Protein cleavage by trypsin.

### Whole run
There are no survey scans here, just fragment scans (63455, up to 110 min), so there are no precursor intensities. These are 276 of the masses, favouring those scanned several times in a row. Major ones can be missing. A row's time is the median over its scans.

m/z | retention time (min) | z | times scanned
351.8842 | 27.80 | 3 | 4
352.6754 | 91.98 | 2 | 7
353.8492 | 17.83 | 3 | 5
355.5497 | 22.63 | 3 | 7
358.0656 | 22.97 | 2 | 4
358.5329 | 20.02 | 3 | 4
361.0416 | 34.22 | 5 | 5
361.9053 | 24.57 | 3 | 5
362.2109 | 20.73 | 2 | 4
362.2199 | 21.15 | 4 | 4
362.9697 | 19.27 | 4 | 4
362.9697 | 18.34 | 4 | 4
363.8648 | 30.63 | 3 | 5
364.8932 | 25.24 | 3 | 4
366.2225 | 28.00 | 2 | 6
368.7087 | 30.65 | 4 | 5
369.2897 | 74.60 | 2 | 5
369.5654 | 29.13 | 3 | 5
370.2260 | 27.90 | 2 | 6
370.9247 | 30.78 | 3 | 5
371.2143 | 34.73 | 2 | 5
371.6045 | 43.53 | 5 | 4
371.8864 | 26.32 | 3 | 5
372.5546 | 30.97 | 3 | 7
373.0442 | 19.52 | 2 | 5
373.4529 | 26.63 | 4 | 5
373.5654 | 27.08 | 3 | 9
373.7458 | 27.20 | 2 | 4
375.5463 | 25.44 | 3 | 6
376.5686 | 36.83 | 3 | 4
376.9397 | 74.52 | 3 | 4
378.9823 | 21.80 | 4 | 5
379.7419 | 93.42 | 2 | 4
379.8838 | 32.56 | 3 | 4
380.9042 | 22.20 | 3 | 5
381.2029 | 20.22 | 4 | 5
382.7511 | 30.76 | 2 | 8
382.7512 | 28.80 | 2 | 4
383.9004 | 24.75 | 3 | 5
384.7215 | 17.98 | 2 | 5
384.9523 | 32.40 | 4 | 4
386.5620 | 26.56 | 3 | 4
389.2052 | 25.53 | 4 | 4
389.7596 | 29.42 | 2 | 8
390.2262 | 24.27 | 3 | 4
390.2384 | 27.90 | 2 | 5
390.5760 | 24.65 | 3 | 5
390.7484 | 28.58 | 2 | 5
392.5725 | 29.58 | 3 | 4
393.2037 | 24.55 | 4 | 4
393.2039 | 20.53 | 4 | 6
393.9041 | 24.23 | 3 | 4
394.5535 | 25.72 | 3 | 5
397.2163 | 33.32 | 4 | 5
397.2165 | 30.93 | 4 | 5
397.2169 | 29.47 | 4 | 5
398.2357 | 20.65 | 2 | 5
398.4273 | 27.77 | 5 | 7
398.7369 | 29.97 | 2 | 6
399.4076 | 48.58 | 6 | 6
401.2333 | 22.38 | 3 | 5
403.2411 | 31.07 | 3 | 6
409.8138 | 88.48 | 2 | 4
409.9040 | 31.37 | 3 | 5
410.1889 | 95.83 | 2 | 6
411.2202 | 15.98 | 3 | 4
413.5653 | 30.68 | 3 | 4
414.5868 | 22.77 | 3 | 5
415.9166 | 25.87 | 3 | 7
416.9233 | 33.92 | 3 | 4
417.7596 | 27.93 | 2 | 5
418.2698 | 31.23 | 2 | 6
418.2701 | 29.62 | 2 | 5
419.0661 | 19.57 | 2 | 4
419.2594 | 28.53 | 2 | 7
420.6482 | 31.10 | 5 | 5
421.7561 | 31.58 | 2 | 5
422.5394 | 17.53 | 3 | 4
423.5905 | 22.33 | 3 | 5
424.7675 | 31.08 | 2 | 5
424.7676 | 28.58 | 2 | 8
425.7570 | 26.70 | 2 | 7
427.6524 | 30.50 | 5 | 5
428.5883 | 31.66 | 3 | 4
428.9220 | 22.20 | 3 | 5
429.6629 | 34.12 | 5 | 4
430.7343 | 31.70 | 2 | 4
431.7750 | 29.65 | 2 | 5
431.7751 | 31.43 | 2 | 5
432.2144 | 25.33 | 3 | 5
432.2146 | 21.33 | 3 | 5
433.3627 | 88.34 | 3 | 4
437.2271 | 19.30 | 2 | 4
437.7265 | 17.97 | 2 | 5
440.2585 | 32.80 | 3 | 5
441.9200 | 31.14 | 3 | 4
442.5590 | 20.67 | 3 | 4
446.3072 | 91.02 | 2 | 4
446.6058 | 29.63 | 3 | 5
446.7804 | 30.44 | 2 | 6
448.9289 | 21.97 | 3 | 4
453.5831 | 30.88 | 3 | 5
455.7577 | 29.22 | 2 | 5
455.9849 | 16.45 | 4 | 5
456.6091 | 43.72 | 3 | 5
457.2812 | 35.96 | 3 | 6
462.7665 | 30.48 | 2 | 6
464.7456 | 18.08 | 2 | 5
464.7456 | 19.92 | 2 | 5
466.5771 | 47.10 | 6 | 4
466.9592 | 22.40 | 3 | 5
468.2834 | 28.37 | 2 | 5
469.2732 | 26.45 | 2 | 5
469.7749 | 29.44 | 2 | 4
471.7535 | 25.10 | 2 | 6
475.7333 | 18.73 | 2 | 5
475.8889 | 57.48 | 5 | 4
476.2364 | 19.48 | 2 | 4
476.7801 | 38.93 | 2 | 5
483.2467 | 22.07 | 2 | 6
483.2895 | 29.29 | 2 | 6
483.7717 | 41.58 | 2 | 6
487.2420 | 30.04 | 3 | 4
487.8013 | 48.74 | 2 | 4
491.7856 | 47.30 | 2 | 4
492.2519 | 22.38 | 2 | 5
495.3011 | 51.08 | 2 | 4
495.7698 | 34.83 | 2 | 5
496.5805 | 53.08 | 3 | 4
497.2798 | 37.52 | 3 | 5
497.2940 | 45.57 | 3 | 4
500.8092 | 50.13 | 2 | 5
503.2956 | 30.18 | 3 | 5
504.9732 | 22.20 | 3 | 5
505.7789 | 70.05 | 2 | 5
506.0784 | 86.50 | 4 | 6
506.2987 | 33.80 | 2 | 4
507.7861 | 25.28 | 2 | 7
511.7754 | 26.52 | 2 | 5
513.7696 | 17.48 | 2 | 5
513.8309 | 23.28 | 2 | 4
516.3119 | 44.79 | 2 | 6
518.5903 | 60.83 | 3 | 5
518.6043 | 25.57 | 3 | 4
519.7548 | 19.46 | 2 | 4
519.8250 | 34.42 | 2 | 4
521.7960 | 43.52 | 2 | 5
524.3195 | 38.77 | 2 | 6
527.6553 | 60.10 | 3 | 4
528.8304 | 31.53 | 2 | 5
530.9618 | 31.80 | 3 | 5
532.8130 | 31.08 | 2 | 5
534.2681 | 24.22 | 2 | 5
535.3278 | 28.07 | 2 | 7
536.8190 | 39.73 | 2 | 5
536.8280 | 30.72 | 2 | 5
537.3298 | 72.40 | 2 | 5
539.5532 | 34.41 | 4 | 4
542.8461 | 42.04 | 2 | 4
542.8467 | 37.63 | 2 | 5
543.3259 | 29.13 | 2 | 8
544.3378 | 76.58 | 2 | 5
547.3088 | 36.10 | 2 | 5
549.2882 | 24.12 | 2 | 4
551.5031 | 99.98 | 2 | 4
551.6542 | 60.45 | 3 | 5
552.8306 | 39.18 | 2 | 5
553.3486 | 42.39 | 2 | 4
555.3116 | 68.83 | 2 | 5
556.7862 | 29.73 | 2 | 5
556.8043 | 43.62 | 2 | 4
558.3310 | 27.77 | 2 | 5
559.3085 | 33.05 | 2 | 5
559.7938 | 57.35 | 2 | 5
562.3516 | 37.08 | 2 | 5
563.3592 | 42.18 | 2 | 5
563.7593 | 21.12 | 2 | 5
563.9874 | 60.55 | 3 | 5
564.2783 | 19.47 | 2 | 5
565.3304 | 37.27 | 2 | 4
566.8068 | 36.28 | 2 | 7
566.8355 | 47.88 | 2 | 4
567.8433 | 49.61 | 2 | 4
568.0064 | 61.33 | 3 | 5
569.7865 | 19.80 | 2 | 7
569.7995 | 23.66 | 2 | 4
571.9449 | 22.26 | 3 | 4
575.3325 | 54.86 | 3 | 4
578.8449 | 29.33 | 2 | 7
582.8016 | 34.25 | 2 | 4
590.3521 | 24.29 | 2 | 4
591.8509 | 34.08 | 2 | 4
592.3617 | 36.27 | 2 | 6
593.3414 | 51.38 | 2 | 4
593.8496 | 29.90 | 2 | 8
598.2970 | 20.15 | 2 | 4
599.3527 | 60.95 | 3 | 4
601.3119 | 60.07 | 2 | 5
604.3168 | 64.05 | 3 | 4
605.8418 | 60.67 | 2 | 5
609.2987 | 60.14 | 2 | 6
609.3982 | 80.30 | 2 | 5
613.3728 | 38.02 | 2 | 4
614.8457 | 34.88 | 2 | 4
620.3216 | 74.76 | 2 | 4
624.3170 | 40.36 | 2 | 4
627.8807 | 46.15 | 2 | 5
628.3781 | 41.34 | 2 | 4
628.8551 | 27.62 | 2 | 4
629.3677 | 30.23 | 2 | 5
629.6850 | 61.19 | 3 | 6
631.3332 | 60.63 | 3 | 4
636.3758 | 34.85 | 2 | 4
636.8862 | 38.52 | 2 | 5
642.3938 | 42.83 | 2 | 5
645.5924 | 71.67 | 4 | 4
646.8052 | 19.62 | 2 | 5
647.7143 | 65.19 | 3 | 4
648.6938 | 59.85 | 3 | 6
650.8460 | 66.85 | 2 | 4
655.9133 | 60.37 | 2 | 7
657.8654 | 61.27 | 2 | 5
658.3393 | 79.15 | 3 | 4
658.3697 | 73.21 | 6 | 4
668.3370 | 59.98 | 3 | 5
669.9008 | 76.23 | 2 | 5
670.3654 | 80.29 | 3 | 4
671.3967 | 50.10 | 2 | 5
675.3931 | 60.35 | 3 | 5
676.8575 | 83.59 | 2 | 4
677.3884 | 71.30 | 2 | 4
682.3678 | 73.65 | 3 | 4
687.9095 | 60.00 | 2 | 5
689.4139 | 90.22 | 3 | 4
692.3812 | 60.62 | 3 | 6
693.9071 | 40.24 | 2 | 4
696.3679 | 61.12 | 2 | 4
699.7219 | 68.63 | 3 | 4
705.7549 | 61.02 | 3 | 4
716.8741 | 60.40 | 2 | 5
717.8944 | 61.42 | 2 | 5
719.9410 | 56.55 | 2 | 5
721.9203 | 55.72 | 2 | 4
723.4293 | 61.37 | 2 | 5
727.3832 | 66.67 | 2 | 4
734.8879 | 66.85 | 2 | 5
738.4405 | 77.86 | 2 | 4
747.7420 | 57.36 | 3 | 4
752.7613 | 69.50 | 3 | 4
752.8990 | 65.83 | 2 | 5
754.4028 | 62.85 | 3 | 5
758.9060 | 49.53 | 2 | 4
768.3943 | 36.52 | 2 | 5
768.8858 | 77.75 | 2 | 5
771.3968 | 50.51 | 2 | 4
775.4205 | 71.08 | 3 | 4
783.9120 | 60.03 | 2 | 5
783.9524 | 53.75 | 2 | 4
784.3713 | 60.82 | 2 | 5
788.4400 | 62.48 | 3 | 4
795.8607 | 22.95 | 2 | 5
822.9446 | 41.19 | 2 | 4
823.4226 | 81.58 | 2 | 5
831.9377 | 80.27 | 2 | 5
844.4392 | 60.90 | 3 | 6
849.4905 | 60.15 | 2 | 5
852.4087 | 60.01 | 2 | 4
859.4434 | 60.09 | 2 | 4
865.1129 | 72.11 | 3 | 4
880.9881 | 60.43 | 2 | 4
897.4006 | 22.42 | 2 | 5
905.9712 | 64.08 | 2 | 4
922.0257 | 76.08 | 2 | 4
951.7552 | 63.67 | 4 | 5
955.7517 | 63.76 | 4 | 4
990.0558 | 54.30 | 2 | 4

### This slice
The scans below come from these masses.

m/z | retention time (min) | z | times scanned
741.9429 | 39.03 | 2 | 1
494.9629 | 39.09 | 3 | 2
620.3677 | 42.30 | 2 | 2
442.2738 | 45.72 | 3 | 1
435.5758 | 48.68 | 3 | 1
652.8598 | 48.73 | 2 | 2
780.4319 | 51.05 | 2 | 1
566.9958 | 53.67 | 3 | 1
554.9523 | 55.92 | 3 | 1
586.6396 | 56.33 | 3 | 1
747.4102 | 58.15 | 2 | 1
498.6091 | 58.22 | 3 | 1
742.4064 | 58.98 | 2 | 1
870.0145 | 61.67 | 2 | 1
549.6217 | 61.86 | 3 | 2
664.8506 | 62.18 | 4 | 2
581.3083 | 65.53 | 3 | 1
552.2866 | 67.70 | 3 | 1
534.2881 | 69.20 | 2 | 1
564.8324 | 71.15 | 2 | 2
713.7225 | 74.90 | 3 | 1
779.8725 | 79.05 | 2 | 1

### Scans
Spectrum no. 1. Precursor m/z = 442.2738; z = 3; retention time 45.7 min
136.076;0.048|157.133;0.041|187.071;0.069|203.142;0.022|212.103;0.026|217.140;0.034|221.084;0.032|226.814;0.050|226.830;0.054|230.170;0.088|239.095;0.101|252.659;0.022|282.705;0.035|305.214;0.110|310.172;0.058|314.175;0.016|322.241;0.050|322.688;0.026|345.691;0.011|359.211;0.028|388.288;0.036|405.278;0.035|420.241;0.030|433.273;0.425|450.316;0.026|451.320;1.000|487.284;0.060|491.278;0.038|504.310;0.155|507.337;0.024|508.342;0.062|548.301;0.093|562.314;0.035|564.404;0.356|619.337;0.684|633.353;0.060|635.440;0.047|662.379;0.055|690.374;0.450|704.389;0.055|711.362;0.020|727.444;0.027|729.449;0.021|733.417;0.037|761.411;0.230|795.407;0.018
Annotated peaks: 451.320: y1+ +K(tmtpro) | 564.404: y2+ +L | 282.705: y2++ | 635.440: y3+ +A | 433.273: b1+ +(tmtpro)-Q | 504.310: b2+ +A | 619.337: b3+ +D | 690.374: b4+ +A | 761.411: b5+ +A | 487.284: b2-NH3+ | 405.278: a1+ | 662.379: a4+ | 733.417: a5+ | 187.071: int AD | 305.214: whole tag
Sequence: (tmtpro)-QADAALK(tmtpro)
Reliability: near certain, 99%
Also possible: none in contention

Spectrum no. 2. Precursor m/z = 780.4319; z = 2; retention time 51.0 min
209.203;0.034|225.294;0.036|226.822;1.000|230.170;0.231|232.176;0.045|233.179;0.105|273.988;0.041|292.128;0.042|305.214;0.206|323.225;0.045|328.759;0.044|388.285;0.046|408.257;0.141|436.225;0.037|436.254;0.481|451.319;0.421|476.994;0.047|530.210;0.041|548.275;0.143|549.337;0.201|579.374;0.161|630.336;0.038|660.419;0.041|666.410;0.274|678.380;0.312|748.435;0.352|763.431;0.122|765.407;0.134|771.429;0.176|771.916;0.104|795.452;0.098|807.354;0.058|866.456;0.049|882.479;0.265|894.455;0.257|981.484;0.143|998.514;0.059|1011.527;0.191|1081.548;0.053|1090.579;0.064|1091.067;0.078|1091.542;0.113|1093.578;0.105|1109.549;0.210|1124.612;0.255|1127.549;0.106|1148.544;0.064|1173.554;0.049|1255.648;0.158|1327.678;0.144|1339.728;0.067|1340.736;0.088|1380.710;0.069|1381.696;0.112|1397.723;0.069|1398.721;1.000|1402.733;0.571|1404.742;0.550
Annotated peaks: 451.319: y1+ +K(tmtpro) | 579.374: y2+ +Q | 666.410: y3+ +S | 795.452: y4+ +E | 882.479: y5+ +S | 1011.527: y6+ +E | 1124.612: y7+ +L | 436.254: b1+ +(tmtpro)-M | 549.337: b2+ +L | 678.380: b3+ +E | 765.407: b4+ +S | 894.455: b5+ +E | 981.484: b6+ +S | 1109.549: b7+ +Q | 1091.542: b7-H2O+ | 408.257: a1+ | 866.456: a5+ | 1081.548: a7+ | 771.429: precursor-H2O++ | 771.916: precursor-NH3++ | 305.214: whole tag
Sequence: (tmtpro)-MLESESQK(tmtpro)
Reliability: near certain, 99%
Also possible: none in contention

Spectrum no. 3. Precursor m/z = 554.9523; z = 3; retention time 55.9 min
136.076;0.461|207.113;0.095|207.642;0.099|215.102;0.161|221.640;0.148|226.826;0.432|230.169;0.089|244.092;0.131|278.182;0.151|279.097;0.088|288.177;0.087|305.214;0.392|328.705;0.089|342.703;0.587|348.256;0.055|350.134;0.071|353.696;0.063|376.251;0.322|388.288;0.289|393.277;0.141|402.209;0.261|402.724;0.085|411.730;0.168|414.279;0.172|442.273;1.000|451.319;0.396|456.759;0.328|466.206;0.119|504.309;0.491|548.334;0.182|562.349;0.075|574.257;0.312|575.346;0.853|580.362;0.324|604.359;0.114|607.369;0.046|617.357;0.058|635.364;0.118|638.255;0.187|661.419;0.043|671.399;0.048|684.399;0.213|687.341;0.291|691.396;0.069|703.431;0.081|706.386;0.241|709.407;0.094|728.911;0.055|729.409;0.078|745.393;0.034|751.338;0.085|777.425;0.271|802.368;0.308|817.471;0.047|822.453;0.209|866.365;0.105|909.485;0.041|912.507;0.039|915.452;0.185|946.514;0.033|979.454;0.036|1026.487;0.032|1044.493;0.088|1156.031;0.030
Annotated peaks: 466.206: y4+ | 638.255: y6+ +GD | 751.338: y7+ +L | 866.365: y8+ +D | 979.454: y9+ +I | 442.273: b1+ +(tmtpro)-H | 221.640: b1++ | 278.182: b2++ +I | 684.399: b3+ +E | 342.703: b3++ | 912.507: b5+ +ID | 456.759: b5++ | 402.209: y4-CH4SO+ | 574.257: y6-CH4SO+ | 687.341: y7-CH4SO+ | 802.368: y8-CH4SO+ | 915.452: y9-CH4SO+ | 1044.493: y10-CH4SO+ | 414.279: a1+ | 305.214: whole tag
Sequence: (tmtpro)-HIEIDLGDSGM(ox)R
Reliability: near certain, 99%
Also possible: none in contention

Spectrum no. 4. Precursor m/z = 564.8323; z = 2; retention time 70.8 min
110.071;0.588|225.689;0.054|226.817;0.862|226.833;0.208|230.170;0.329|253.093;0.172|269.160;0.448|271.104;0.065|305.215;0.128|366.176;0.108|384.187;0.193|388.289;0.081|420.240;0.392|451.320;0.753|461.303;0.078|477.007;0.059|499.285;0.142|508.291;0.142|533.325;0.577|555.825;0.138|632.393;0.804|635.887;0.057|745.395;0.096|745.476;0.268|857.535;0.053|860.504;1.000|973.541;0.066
Annotated peaks: 269.160: y2+ +HL | 384.187: y3+ +D | 420.240: b1+ +(tmtpro)-D | 533.325: b2+ +I | 632.393: b3+ +V | 745.476: b4+ +I | 860.504: b5+ +D | 499.285: b6++ +H | 366.176: y3-H2O+ | 555.825: precursor-H2O++ | 253.093: int DH | 110.071: imm. H | 305.215: whole tag
Sequence: (tmtpro)-DIVIDHL
Reliability: near certain, 99%
Also possible: none in contention

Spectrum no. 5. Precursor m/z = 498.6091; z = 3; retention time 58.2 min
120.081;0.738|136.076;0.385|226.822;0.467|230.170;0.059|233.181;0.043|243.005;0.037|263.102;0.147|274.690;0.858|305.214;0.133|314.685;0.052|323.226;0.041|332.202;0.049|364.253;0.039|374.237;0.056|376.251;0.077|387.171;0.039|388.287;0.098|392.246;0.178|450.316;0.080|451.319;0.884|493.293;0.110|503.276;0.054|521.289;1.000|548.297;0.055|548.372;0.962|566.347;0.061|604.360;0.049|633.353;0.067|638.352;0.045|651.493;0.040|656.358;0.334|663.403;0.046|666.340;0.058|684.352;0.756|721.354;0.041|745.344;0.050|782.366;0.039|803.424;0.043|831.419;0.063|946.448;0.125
Annotated peaks: 451.319: y1+ +K(tmtpro) | 548.372: y2+ +P | 274.690: y2++ | 663.403: y3+ +D | 332.202: y3++ | 392.246: b1+ +(tmtpro)-S | 521.289: b2+ +E | 684.352: b3+ +Y | 831.419: b4+ +F | 946.448: b5+ +D | 503.276: b2-H2O+ | 666.340: b3-H2O+ | 364.253: a1+ | 493.293: a2+ | 656.358: a3+ | 803.424: a4+ | 263.102: int FD | 120.081: imm. F | 136.076: imm. Y | 305.214: whole tag
Sequence: (tmtpro)-SEYFDPK(tmtpro)
Reliability: near certain, 99%
Also possible: none in contention

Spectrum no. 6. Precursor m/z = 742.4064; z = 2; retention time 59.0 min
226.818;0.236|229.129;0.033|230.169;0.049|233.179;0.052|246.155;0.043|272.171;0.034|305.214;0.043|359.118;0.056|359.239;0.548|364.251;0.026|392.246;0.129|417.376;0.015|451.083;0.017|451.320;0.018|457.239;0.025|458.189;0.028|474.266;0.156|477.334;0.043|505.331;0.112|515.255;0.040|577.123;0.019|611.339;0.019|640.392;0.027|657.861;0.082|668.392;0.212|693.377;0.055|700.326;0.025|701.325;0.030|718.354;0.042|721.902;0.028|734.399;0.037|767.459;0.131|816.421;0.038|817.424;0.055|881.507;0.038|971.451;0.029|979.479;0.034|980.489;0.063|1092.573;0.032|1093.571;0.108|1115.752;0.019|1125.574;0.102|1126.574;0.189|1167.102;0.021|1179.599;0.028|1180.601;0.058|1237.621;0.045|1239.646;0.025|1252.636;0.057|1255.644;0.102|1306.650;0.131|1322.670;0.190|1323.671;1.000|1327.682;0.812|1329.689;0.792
Annotated peaks: 246.155: y2+ +AR | 359.239: y3+ +L | 474.266: y4+ +D | 816.421: y7+ +VNE | 979.479: y8+ +Y | 1092.573: y9+ +L | 392.246: b1+ +(tmtpro)-S | 505.331: b2+ +L | 668.392: b3+ +Y | 767.459: b4+ +V | 881.507: b5+ +N | 1125.574: b7+ +ED | 229.129: y2-NH3+ | 457.239: y4-NH3+ | 700.326: y6-NH3+ | 364.251: a1+ | 477.334: a2+ | 640.392: a3+ | 359.118: int NED | 458.189: int VNED | 305.214: whole tag
Sequence: (tmtpro)-SLYVNEDLAR
Reliability: near certain, 99%
Also possible: none in contention

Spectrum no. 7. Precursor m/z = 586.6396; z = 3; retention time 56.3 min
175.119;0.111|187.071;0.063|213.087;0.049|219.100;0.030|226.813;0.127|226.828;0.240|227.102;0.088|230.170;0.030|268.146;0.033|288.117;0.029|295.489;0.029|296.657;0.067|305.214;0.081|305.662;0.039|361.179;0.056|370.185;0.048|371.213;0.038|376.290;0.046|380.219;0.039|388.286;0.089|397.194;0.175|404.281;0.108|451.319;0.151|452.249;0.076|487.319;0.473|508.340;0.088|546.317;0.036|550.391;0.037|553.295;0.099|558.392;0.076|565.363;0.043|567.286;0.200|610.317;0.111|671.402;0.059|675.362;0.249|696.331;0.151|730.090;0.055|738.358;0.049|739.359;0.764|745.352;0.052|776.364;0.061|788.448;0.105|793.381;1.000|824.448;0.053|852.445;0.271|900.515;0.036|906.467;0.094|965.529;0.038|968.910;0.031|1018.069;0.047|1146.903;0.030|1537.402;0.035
Annotated peaks: 175.119: y1+ +R | 567.286: y4+ +YQT | 696.331: y5+ +E | 793.381: y6+ +P | 397.194: y6++ | 906.467: y7+ +L | 452.249: b1+ +(tmtpro)-M(ox) | 553.295: b2+ +T | 610.317: b3+ +G | 739.359: b4+ +E | 852.445: b5+ +I | 965.529: b6+ +L | 546.317: b3-CH4SO+ | 675.362: b4-CH4SO+ | 788.448: b5-CH4SO+ | 824.448: a5+ | 187.071: int GE | 227.102: int PE | 288.117: int TGE | 305.214: whole tag
Sequence: (tmtpro)-M(ox)TGEILPEYQTR
Reliability: near certain, 99%
Also possible: none in contention

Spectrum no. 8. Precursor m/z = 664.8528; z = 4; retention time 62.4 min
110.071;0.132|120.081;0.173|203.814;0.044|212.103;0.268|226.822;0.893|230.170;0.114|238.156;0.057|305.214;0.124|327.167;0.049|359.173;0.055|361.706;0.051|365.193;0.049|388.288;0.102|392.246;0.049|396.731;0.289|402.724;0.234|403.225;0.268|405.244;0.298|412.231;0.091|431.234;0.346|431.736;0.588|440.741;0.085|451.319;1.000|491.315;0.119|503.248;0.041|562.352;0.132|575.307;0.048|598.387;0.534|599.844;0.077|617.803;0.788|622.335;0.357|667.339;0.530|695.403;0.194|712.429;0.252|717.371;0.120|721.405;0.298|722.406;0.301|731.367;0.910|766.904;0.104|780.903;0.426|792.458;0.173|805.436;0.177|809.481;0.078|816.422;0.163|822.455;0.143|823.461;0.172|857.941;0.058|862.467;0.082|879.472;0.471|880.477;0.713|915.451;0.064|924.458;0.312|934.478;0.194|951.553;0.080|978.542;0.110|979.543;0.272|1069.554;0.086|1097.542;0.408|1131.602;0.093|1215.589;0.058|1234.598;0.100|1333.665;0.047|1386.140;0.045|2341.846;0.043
Annotated peaks: 451.319: y1+ +K(tmtpro) | 598.387: y2+ +F | 712.429: y3+ +N | 809.481: y4+ +P | 405.244: y4++ | 392.246: b1+ +(tmtpro)-S | 491.315: b2+ +V | 562.352: b3+ +A | 805.436: b6+ +GAD | 934.478: b7+ +E | 1097.542: b8+ +Y | 1234.598: b9+ +H | 617.803: b9++ | 1333.665: b10+ +V | 667.339: b10++ | 731.367: b11++ +Q | 780.903: b12++ +V | 816.422: b13++ +A | 924.458: b15++ +TD | 695.403: y3-NH3+ | 792.458: y4-NH3+ | 396.731: y4-NH3++ | 857.941: b14-H2O++ | 915.451: b15-H2O++ | 212.103: int PN | 359.173: int PNF | 365.193: int HVQ | 110.071: imm. H | 120.081: imm. F | 305.214: whole tag
Sequence: (tmtpro)-SVAGADEYHVQVATDPNFK(tmtpro)
Reliability: near certain, 99%
Also possible: none in contention

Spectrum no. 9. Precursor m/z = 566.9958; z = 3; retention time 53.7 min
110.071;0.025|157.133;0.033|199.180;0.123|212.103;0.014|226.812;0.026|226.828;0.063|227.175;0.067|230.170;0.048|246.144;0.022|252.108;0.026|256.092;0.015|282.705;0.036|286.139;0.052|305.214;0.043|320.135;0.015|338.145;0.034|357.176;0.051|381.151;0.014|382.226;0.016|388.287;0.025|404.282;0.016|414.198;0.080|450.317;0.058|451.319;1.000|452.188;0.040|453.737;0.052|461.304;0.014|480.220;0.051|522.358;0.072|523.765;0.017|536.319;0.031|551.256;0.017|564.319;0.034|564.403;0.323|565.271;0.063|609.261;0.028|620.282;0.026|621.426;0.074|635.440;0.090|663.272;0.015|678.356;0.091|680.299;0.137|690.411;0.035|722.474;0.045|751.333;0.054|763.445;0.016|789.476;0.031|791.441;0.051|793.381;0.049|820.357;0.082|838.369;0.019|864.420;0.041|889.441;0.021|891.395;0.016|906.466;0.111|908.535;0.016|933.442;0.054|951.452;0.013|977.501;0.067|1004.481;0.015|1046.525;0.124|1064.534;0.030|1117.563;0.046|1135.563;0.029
Annotated peaks: 451.319: y1+ +K(tmtpro) | 564.403: y2+ +I | 282.705: y2++ | 635.440: y3+ +A | 722.474: y4+ +S | 908.535: y6+ +DA | 227.175: b2+ +LL | 564.319: b5+ +AEH | 678.356: b6+ +N | 791.441: b7+ +L | 906.466: b8+ +D | 453.737: b8++ | 977.501: b9+ +A | 1064.534: b10+ +S | 1135.563: b11+ +A | 889.441: b8-NH3+ | 1046.525: b10-H2O+ | 523.765: b10-H2O++ | 1117.563: b11-H2O+ | 199.180: a2+ | 536.319: a5+ | 763.445: a7+ | 252.108: int HN | 320.135: int AEH-H2O | 338.145: int AEH | 381.151: int EHN | 414.198: int NLDA | 452.188: int AEHN | 480.220: int HNLD | 110.071: imm. H | 305.214: whole tag
Sequence: LLAEHNLDASAIK(tmtpro)
Reliability: near certain, 99%
Also possible: none in contention

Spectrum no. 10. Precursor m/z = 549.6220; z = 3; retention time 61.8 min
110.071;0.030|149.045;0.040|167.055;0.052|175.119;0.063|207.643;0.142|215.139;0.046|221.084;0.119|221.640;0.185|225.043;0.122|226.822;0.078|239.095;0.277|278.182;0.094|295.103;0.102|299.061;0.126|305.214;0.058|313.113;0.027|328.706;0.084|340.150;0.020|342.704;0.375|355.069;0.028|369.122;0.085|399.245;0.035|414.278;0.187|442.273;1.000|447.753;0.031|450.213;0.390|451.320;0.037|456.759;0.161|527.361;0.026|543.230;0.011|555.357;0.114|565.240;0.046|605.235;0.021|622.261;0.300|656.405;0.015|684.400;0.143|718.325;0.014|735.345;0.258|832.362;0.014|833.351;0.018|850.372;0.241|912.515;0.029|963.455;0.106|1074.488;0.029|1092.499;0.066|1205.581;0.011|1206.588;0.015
Against scan 3, this peptide measures about 15.99 Da lighter. Recurring here: scan 3's b1+, b1++, b2++, b3+, b3++, b5+ and b5++. Moved by the same mass: scan 3's y4+ to 450.213, y6+ to 622.261, y7+ to 735.345, y8+ to 850.372, y9+ to 963.455.
Annotated peaks: 175.119: y1+ +R | 450.213: y4+ +SGM | 565.240: y5+ +D | 622.261: y6+ +G | 735.345: y7+ +L | 850.372: y8+ +D | 963.455: y9+ +I | 1092.499: y10+ +E | 1205.581: y11+ +I | 442.273: b1+ +(tmtpro)-H | 221.640: b1++ | 555.357: b2+ +I | 278.182: b2++ | 684.400: b3+ +E | 342.704: b3++ | 399.245: b4++ +I | 912.515: b5+ +D | 456.759: b5++ | 605.235: y6-NH3+ | 718.325: y7-NH3+ | 832.362: y8-H2O+ | 833.351: y8-NH3+ | 1074.488: y10-H2O+ | 447.753: b5-H2O++ | 414.278: a1+ | 527.361: a2+ | 656.405: a3+ | 110.071: imm. H | 305.214: whole tag | 1206.588: y11+ isotope
Sequence: (tmtpro)-HIEIDLGDSGMR
Reliability: near certain, 99%
Also possible: none in contention

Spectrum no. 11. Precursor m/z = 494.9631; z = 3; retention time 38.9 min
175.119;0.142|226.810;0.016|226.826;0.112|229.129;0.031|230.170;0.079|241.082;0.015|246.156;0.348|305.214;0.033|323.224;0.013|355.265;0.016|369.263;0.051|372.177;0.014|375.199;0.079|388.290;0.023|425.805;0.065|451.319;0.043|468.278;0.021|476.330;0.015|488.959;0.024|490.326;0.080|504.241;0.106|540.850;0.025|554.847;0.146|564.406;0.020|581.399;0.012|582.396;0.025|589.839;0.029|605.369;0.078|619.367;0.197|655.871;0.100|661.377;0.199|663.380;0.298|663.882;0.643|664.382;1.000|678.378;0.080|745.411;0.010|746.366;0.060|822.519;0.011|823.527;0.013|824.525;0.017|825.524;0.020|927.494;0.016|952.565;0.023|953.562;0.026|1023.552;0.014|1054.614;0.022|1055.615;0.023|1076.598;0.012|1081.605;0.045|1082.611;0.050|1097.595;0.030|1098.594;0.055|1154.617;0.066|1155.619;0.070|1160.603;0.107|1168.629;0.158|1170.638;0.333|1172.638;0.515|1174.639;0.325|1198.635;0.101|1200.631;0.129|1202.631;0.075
Annotated peaks: 175.119: y1+ +R | 246.156: y2+ +A | 375.199: y3+ +E | 504.241: y4+ +E | 746.366: y6+ +LE | 369.263: b1++ +(tmtpro)-K(tmtpro) | 425.805: b2++ +L | 490.326: b3++ +E | 554.847: b4++ +E | 619.367: b5++ +E | 229.129: y2-NH3+ | 488.959: precursor-H2O+++ | 372.177: int LEE | 305.214: whole tag
Sequence: (tmtpro)-K(tmtpro)LEEEAR
Reliability: near certain, 99%
Also possible: none in contention

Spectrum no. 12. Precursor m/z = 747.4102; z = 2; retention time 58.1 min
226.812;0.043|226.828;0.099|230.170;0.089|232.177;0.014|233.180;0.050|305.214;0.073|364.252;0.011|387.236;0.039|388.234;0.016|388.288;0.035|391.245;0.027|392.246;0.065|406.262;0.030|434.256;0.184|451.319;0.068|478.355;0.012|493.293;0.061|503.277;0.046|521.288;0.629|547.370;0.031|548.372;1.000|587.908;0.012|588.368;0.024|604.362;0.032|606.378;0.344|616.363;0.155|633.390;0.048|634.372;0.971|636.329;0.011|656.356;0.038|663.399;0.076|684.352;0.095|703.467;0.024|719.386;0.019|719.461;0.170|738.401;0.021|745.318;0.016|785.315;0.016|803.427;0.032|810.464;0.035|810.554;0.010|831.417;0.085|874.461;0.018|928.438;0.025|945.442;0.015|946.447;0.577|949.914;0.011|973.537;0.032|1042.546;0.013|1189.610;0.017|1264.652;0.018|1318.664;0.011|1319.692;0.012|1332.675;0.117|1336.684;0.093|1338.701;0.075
Same neutral mass as scan 5, in a different charge state and at about the same time. Recurring here: scan 5's b1+, b2+, b3+, b4+, b5+, y1+, y2+ and y3+.
Annotated peaks: 451.319: y1+ +K(tmtpro) | 548.372: y2+ +P | 663.399: y3+ +D | 810.464: y4+ +F | 973.537: y5+ +Y | 392.246: b1+ +(tmtpro)-S | 521.288: b2+ +E | 684.352: b3+ +Y | 831.417: b4+ +F | 946.447: b5+ +D | 503.277: b2-H2O+ | 928.438: b5-H2O+ | 364.252: a1+ | 493.293: a2+ | 656.356: a3+ | 803.427: a4+ | 738.401: precursor-H2O++ | 305.214: whole tag
Sequence: (tmtpro)-SEYFDPK(tmtpro)
Reliability: near certain, 99%
Also possible: none in contention

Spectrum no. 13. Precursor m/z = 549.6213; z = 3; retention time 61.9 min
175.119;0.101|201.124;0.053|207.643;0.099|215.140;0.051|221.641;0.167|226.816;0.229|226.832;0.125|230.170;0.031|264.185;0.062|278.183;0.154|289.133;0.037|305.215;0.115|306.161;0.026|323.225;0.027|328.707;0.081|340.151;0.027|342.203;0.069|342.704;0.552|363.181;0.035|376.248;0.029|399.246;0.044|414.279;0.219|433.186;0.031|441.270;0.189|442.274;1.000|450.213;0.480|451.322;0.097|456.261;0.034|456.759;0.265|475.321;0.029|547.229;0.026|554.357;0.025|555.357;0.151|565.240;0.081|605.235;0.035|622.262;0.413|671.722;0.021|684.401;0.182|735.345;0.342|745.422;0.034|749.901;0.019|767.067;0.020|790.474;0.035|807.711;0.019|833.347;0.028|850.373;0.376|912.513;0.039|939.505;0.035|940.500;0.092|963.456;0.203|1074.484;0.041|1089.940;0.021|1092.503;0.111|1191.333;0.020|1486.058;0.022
Same precursor as scan 10 and at about the same time. Shared peaks include scan 10's y1+, y4+, y5+, y6+, y7+, y8+, y9+ and y10+.
Annotated peaks: 175.119: y1+ +R | 306.161: y2+ +M | 363.181: y3+ +G | 450.213: y4+ +S | 565.240: y5+ +D | 622.262: y6+ +G | 735.345: y7+ +L | 850.373: y8+ +D | 963.456: y9+ +I | 1092.503: y10+ +E | 442.274: b1+ +(tmtpro)-H | 221.641: b1++ | 555.357: b2+ +I | 278.183: b2++ | 684.401: b3+ +E | 342.704: b3++ | 399.246: b4++ +I | 912.513: b5+ +D | 456.759: b5++ | 289.133: y2-NH3+ | 433.186: y4-NH3+ | 547.229: y5-H2O+ | 605.235: y6-NH3+ | 833.347: y8-NH3+ | 1074.484: y10-H2O+ | 414.279: a1+ | 342.203: int IDL | 305.215: whole tag
Sequence: (tmtpro)-HIEIDLGDSGMR
Reliability: near certain, 99%
Also possible: none in contention

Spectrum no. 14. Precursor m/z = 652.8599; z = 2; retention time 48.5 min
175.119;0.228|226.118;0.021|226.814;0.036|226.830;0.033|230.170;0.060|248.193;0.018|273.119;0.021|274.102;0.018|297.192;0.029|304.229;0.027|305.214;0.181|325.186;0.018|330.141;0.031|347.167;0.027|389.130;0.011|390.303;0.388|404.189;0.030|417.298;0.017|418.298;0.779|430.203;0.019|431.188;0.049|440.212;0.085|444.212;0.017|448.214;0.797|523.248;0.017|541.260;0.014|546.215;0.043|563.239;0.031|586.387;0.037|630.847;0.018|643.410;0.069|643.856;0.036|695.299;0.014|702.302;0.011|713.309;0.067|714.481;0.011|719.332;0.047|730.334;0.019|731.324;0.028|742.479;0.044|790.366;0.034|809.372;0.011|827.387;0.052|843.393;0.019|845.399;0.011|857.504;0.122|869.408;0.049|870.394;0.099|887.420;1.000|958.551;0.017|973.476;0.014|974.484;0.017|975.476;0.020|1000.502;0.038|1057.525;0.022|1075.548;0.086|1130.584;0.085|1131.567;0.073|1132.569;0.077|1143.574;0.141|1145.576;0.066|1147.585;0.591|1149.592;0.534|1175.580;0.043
Annotated peaks: 175.119: y1+ +R | 347.167: y3+ +GD | 448.214: y4+ +T | 563.239: y5+ +D | 719.332: y7+ +GV | 790.366: y8+ +A | 887.420: y9+ +P | 444.212: y9++ | 418.298: b1+ +(tmtpro)-I | 586.387: b3+ +PA | 643.410: b4+ +G | 742.479: b5+ +V | 857.504: b6+ +D | 958.551: b7+ +T | 273.119: y2-NH3+ | 330.141: y3-NH3+ | 430.203: y4-H2O+ | 431.188: y4-NH3+ | 546.215: y5-NH3+ | 702.302: y7-NH3+ | 869.408: y9-H2O+ | 870.394: y9-NH3+ | 390.303: a1+ | 714.481: a5+ | 643.856: precursor-H2O++ | 226.118: int PAG | 274.102: int DTG | 325.186: int PAGV | 389.130: int DTGD | 440.212: int PAGVD | 541.260: int PAGVDT | 305.214: whole tag
Sequence: (tmtpro)-IPAGVDTGDR
Reliability: near certain, 99%
Also possible: none in contention

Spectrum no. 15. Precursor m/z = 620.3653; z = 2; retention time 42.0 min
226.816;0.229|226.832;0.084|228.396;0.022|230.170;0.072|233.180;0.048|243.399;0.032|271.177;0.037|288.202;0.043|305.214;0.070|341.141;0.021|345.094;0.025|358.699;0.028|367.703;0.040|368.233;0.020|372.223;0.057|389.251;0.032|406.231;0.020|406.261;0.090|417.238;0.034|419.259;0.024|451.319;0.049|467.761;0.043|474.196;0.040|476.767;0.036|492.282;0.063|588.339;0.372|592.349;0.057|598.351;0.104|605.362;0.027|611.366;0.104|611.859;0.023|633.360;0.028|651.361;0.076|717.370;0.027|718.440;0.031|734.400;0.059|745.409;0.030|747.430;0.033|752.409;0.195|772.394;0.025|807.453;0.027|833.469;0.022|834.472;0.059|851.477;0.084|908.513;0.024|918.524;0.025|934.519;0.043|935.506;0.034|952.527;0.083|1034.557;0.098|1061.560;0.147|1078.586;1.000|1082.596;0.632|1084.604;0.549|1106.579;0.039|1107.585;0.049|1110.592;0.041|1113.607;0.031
Annotated peaks: 288.202: y2+ +LR | 389.251: y3+ +T | 747.430: y7+ | 834.472: y8+ +S | 406.261: b1+ +(tmtpro)-T | 651.361: b4+ +SGT | 752.409: b5+ +T | 851.477: b6+ +V | 952.527: b7+ +T | 271.177: y2-NH3+ | 372.223: y3-NH3+ | 633.360: b4-H2O+ | 734.400: b5-H2O+ | 833.469: b6-H2O+ | 934.519: b7-H2O+ | 611.366: precursor-H2O++ | 611.859: precursor-NH3++ | 305.214: whole tag
Sequence: (tmtpro)-TSGTTVTLR
Reliability: near certain, 99%
Also possible: none in contention

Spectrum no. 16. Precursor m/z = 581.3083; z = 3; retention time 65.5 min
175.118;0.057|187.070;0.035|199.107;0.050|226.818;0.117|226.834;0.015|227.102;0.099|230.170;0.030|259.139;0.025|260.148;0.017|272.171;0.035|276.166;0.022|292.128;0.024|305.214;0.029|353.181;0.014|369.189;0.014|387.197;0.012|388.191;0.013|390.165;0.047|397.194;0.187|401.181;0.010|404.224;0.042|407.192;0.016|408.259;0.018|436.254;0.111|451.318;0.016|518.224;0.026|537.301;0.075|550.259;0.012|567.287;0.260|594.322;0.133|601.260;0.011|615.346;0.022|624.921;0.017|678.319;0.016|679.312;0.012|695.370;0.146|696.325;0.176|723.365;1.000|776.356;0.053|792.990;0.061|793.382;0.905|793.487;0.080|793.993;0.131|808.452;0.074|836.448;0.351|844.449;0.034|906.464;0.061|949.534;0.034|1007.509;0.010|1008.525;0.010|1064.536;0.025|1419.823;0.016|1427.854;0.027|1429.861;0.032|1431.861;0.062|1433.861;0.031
Compared with scan 7, this peptide measures about 15.99 Da lighter. The peaks in common include that scan's y1+, y4+, y5+, y6+, y6++ and y7+. Shifted by that mass: that scan's b1+ to 436.254, b2+ to 537.301, b3+ to 594.322, b4+ to 723.365, b5+ to 836.448.
Annotated peaks: 175.118: y1+ +R | 276.166: y2+ +T | 404.224: y3+ +Q | 567.287: y4+ +Y | 696.325: y5+ +E | 793.382: y6+ +P | 397.194: y6++ | 906.464: y7+ +L | 436.254: b1+ +(tmtpro)-M | 537.301: b2+ +T | 594.322: b3+ +G | 723.365: b4+ +E | 836.448: b5+ +I | 949.534: b6+ +L | 259.139: y2-NH3+ | 387.197: y3-NH3+ | 550.259: y4-NH3+ | 678.319: y5-H2O+ | 776.356: y6-NH3+ | 388.191: y6-H2O++ | 408.259: a1+ | 695.370: a4+ | 808.452: a5+ | 187.070: int GE | 199.107: int PE-CO | 227.102: int PE | 292.128: int YQ | 390.165: int PEY | 518.224: int PEYQ | 305.214: whole tag
Sequence: (tmtpro)-MTGEILPEYQTR
Reliability: near certain, 99%
Also possible: none in contention

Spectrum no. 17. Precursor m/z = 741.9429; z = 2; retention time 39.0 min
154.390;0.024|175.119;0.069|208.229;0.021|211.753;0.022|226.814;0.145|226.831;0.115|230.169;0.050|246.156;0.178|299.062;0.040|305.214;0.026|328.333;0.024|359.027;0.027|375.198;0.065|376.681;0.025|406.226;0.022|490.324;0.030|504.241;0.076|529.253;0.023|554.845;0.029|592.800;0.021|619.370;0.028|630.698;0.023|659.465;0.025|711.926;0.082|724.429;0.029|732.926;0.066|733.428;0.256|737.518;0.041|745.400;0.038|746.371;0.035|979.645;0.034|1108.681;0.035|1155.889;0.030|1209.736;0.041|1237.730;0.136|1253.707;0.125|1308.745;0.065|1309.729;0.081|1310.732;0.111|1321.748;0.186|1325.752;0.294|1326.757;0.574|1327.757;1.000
Same neutral mass as scan 11, at another charge and at about the same time. Recurring here: scan 11's b4++, b5++, y1+, y2+, y3+, y4+ and y6+.
Annotated peaks: 175.119: y1+ +R | 246.156: y2+ +A | 375.198: y3+ +E | 504.241: y4+ +E | 746.371: y6+ +LE | 737.518: b1+ +(tmtpro)-K(tmtpro) | 979.645: b3+ +LE | 1108.681: b4+ +E | 554.845: b4++ | 1237.730: b5+ +E | 619.370: b5++ | 1209.736: a5+ | 732.926: precursor-H2O++ | 733.428: precursor-NH3++ | 305.214: whole tag
Sequence: (tmtpro)-K(tmtpro)LEEEAR
Reliability: near certain, 98%
Also possible: none in contention

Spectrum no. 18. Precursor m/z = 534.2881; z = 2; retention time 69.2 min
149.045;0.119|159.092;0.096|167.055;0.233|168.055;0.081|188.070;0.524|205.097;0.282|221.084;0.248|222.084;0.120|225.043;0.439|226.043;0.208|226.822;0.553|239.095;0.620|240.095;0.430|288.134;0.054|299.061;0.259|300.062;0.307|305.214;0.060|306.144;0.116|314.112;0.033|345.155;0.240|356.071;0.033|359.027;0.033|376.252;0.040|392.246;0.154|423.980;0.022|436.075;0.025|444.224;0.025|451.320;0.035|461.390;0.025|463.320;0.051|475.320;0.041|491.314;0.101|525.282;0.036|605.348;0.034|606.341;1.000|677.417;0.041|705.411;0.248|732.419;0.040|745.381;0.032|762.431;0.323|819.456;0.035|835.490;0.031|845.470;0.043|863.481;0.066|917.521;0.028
Annotated peaks: 205.097: y1+ +W | 306.144: y2+ +T | 392.246: b1+ +(tmtpro)-S | 491.314: b2+ +V | 606.341: b3+ +D | 705.411: b4+ +V | 762.431: b5+ +G | 863.481: b6+ +T | 288.134: y2-H2O+ | 345.155: y3-H2O+ | 444.224: y4-H2O+ | 845.470: b6-H2O+ | 463.320: a2+ | 677.417: a4+ | 835.490: a6+ | 525.282: precursor-H2O++ | 159.092: imm. W | 305.214: whole tag
Sequence: (tmtpro)-SVDVGTW
Reliability: near certain, 99%
Also possible: none in contention

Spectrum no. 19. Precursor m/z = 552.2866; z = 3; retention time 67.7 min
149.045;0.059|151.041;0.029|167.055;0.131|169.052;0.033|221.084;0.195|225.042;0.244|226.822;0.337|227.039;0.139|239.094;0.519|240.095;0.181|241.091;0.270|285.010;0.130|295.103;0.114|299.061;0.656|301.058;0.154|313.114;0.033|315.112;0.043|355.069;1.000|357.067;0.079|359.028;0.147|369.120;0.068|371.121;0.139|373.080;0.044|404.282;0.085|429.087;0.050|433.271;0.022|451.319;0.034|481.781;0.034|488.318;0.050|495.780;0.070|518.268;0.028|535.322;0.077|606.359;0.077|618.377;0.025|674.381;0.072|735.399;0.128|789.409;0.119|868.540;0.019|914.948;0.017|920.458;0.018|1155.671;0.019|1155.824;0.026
Annotated peaks: 488.318: y4+ | 674.381: y6+ +GE | 789.409: y7+ +D | 404.282: b1+ +(tmtpro)-V | 535.322: b2+ +M | 606.359: b3+ +A | 735.399: b4+ +E
Sequence: (tmtpro)-VMAEMDGETIVR
Reliability: very likely, 90%
Also possible: none in contention

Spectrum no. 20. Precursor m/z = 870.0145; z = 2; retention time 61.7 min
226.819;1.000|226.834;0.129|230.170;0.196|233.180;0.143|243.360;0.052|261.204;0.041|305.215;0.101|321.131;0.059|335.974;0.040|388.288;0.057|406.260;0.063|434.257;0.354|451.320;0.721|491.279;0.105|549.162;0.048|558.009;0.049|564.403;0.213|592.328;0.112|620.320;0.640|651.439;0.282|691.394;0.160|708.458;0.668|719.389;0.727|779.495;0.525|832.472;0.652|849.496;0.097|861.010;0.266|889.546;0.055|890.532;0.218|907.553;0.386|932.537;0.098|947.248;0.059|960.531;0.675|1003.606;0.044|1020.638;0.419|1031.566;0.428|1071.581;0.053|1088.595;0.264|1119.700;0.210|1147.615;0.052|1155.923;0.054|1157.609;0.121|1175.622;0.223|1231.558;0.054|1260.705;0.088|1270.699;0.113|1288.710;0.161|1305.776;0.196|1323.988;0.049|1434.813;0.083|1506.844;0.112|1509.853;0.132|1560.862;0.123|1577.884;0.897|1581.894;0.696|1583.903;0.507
Annotated peaks: 451.320: y1+ +K(tmtpro) | 564.403: y2+ +L | 651.439: y3+ +S | 708.458: y4+ +G | 779.495: y5+ +A | 907.553: y6+ +Q | 1020.638: y7+ +L | 1119.700: y8+ +V | 1305.776: y10+ +GE | 434.257: b1+ +(tmtpro)-E | 491.279: b2+ +G | 620.320: b3+ +E | 719.389: b4+ +V | 832.472: b5+ +L | 960.531: b6+ +Q | 1031.566: b7+ +A | 1088.595: b8+ +G | 1175.622: b9+ +S | 1288.710: b10+ +L | 889.546: y6-H2O+ | 890.532: y6-NH3+ | 1003.606: y7-NH3+ | 1157.609: b9-H2O+ | 1270.699: b10-H2O+ | 406.260: a1+ | 592.328: a3+ | 691.394: a4+ | 932.537: a6+ | 1260.705: a10+ | 861.010: precursor-H2O++ | 305.215: whole tag
Sequence: (tmtpro)-EGEVLQAGSLK(tmtpro)
Reliability: near certain, 99%
Also possible: none in contention

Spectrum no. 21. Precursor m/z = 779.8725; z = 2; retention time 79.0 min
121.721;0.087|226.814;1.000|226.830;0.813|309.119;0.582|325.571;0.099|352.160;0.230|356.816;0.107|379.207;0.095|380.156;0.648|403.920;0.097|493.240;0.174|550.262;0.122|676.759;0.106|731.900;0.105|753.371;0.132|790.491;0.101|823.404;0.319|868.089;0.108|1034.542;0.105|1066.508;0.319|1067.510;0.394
Annotated peaks: none
Sequence: not identified

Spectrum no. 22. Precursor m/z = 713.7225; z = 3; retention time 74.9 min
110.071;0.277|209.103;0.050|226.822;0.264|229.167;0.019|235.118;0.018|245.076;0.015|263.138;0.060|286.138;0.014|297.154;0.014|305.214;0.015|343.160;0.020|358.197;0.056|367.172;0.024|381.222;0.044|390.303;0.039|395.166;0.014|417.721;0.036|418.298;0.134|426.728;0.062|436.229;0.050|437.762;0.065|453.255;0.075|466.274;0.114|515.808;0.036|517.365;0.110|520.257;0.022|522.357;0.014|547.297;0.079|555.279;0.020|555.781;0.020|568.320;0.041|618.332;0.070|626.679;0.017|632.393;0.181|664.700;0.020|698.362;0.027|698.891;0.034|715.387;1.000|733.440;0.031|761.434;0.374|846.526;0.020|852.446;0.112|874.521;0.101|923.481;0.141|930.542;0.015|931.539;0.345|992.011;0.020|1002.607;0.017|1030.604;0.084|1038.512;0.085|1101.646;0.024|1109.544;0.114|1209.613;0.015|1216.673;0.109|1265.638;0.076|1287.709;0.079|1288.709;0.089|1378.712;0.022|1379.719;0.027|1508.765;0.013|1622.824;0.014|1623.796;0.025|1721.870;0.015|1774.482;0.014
Annotated peaks: 263.138: y2+ +PF | 547.297: y5+ +GAR | 618.332: y6+ +A | 715.387: y7+ +P | 358.197: y7++ | 852.446: y8+ +H | 426.728: y8++ | 923.481: y9+ +A | 1038.512: y10+ +D | 1109.544: y11+ +A | 555.279: y11++ | 1265.638: y13+ +GV | 1378.712: y14+ +L | 1721.870: y17+ +VDE | 418.298: b1+ +(tmtpro)-I | 517.365: b2+ +V | 632.393: b3+ +D | 761.434: b4+ +E | 874.521: b5+ +L | 931.539: b6+ +G | 1030.604: b7+ +V | 1101.646: b8+ +A | 1216.673: b9+ +D | 1287.709: b10+ +A | 698.362: y7-NH3+ | 390.303: a1+ | 733.440: a4+ | 846.526: a5+ | 1002.607: a7+ | 209.103: int AH | 235.118: int HP | 245.076: int DE | 286.138: int VAD | 297.154: int PAGA | 343.160: int GVAD | 395.166: int ADAH | 453.255: int PAGAR | 110.071: imm. H | 305.214: whole tag | 555.781: y11++ isotope | 1288.709: b10+ isotope | 1379.719: y14+ isotope
Sequence: (tmtpro)-IVDELGVADAHPAGARPF
Reliability: near certain, 99%
Also possible: none in contention

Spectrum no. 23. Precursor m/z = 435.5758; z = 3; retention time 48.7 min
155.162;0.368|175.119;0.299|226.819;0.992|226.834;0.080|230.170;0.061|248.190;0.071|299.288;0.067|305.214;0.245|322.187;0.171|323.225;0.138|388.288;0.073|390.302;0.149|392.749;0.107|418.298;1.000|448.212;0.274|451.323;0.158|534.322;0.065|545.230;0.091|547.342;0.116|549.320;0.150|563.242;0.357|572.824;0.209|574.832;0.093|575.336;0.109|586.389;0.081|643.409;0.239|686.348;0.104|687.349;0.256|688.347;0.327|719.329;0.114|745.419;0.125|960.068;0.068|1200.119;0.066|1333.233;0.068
The same neutral mass as scan 14, in a different charge state and at about the same time. Shared peaks include scan 14's b1+, b3+, b4+, y1+, y4+, y5+ and y7+.
Annotated peaks: 175.119: y1+ +R | 448.212: y4+ +TGD | 563.242: y5+ +D | 719.329: y7+ +GV | 418.298: b1+ +(tmtpro)-I | 586.389: b3+ +PA | 643.409: b4+ +G | 545.230: y5-H2O+ | 390.302: a1+ | 305.214: whole tag
Sequence: (tmtpro)-IPAGVDTGDR
Reliability: near certain, 99%
Also possible: none in contention

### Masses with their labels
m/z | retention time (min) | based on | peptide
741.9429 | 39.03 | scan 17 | (tmtpro)-K(tmtpro)LEEEAR
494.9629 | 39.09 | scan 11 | (tmtpro)-K(tmtpro)LEEEAR
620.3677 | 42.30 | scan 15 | (tmtpro)-TSGTTVTLR
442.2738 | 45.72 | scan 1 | (tmtpro)-QADAALK(tmtpro)
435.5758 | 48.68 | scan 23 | (tmtpro)-IPAGVDTGDR
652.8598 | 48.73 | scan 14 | (tmtpro)-IPAGVDTGDR
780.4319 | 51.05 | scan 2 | (tmtpro)-MLESESQK(tmtpro)
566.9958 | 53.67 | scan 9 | LLAEHNLDASAIK(tmtpro)
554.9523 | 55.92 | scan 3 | (tmtpro)-HIEIDLGDSGM(ox)R
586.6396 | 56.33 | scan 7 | (tmtpro)-M(ox)TGEILPEYQTR
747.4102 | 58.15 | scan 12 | (tmtpro)-SEYFDPK(tmtpro)
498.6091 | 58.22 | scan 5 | (tmtpro)-SEYFDPK(tmtpro)
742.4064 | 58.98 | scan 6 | (tmtpro)-SLYVNEDLAR
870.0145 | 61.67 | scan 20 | (tmtpro)-EGEVLQAGSLK(tmtpro)
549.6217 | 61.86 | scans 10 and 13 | (tmtpro)-HIEIDLGDSGMR
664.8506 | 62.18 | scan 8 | (tmtpro)-SVAGADEYHVQVATDPNFK(tmtpro)
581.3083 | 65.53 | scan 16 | (tmtpro)-MTGEILPEYQTR
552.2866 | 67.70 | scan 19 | (tmtpro)-VMAEMDGETIVR
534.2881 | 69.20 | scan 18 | (tmtpro)-SVDVGTW
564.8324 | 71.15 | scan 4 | (tmtpro)-DIVIDHL
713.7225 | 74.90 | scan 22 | (tmtpro)-IVDELGVADAHPAGARPF
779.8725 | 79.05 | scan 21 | unknown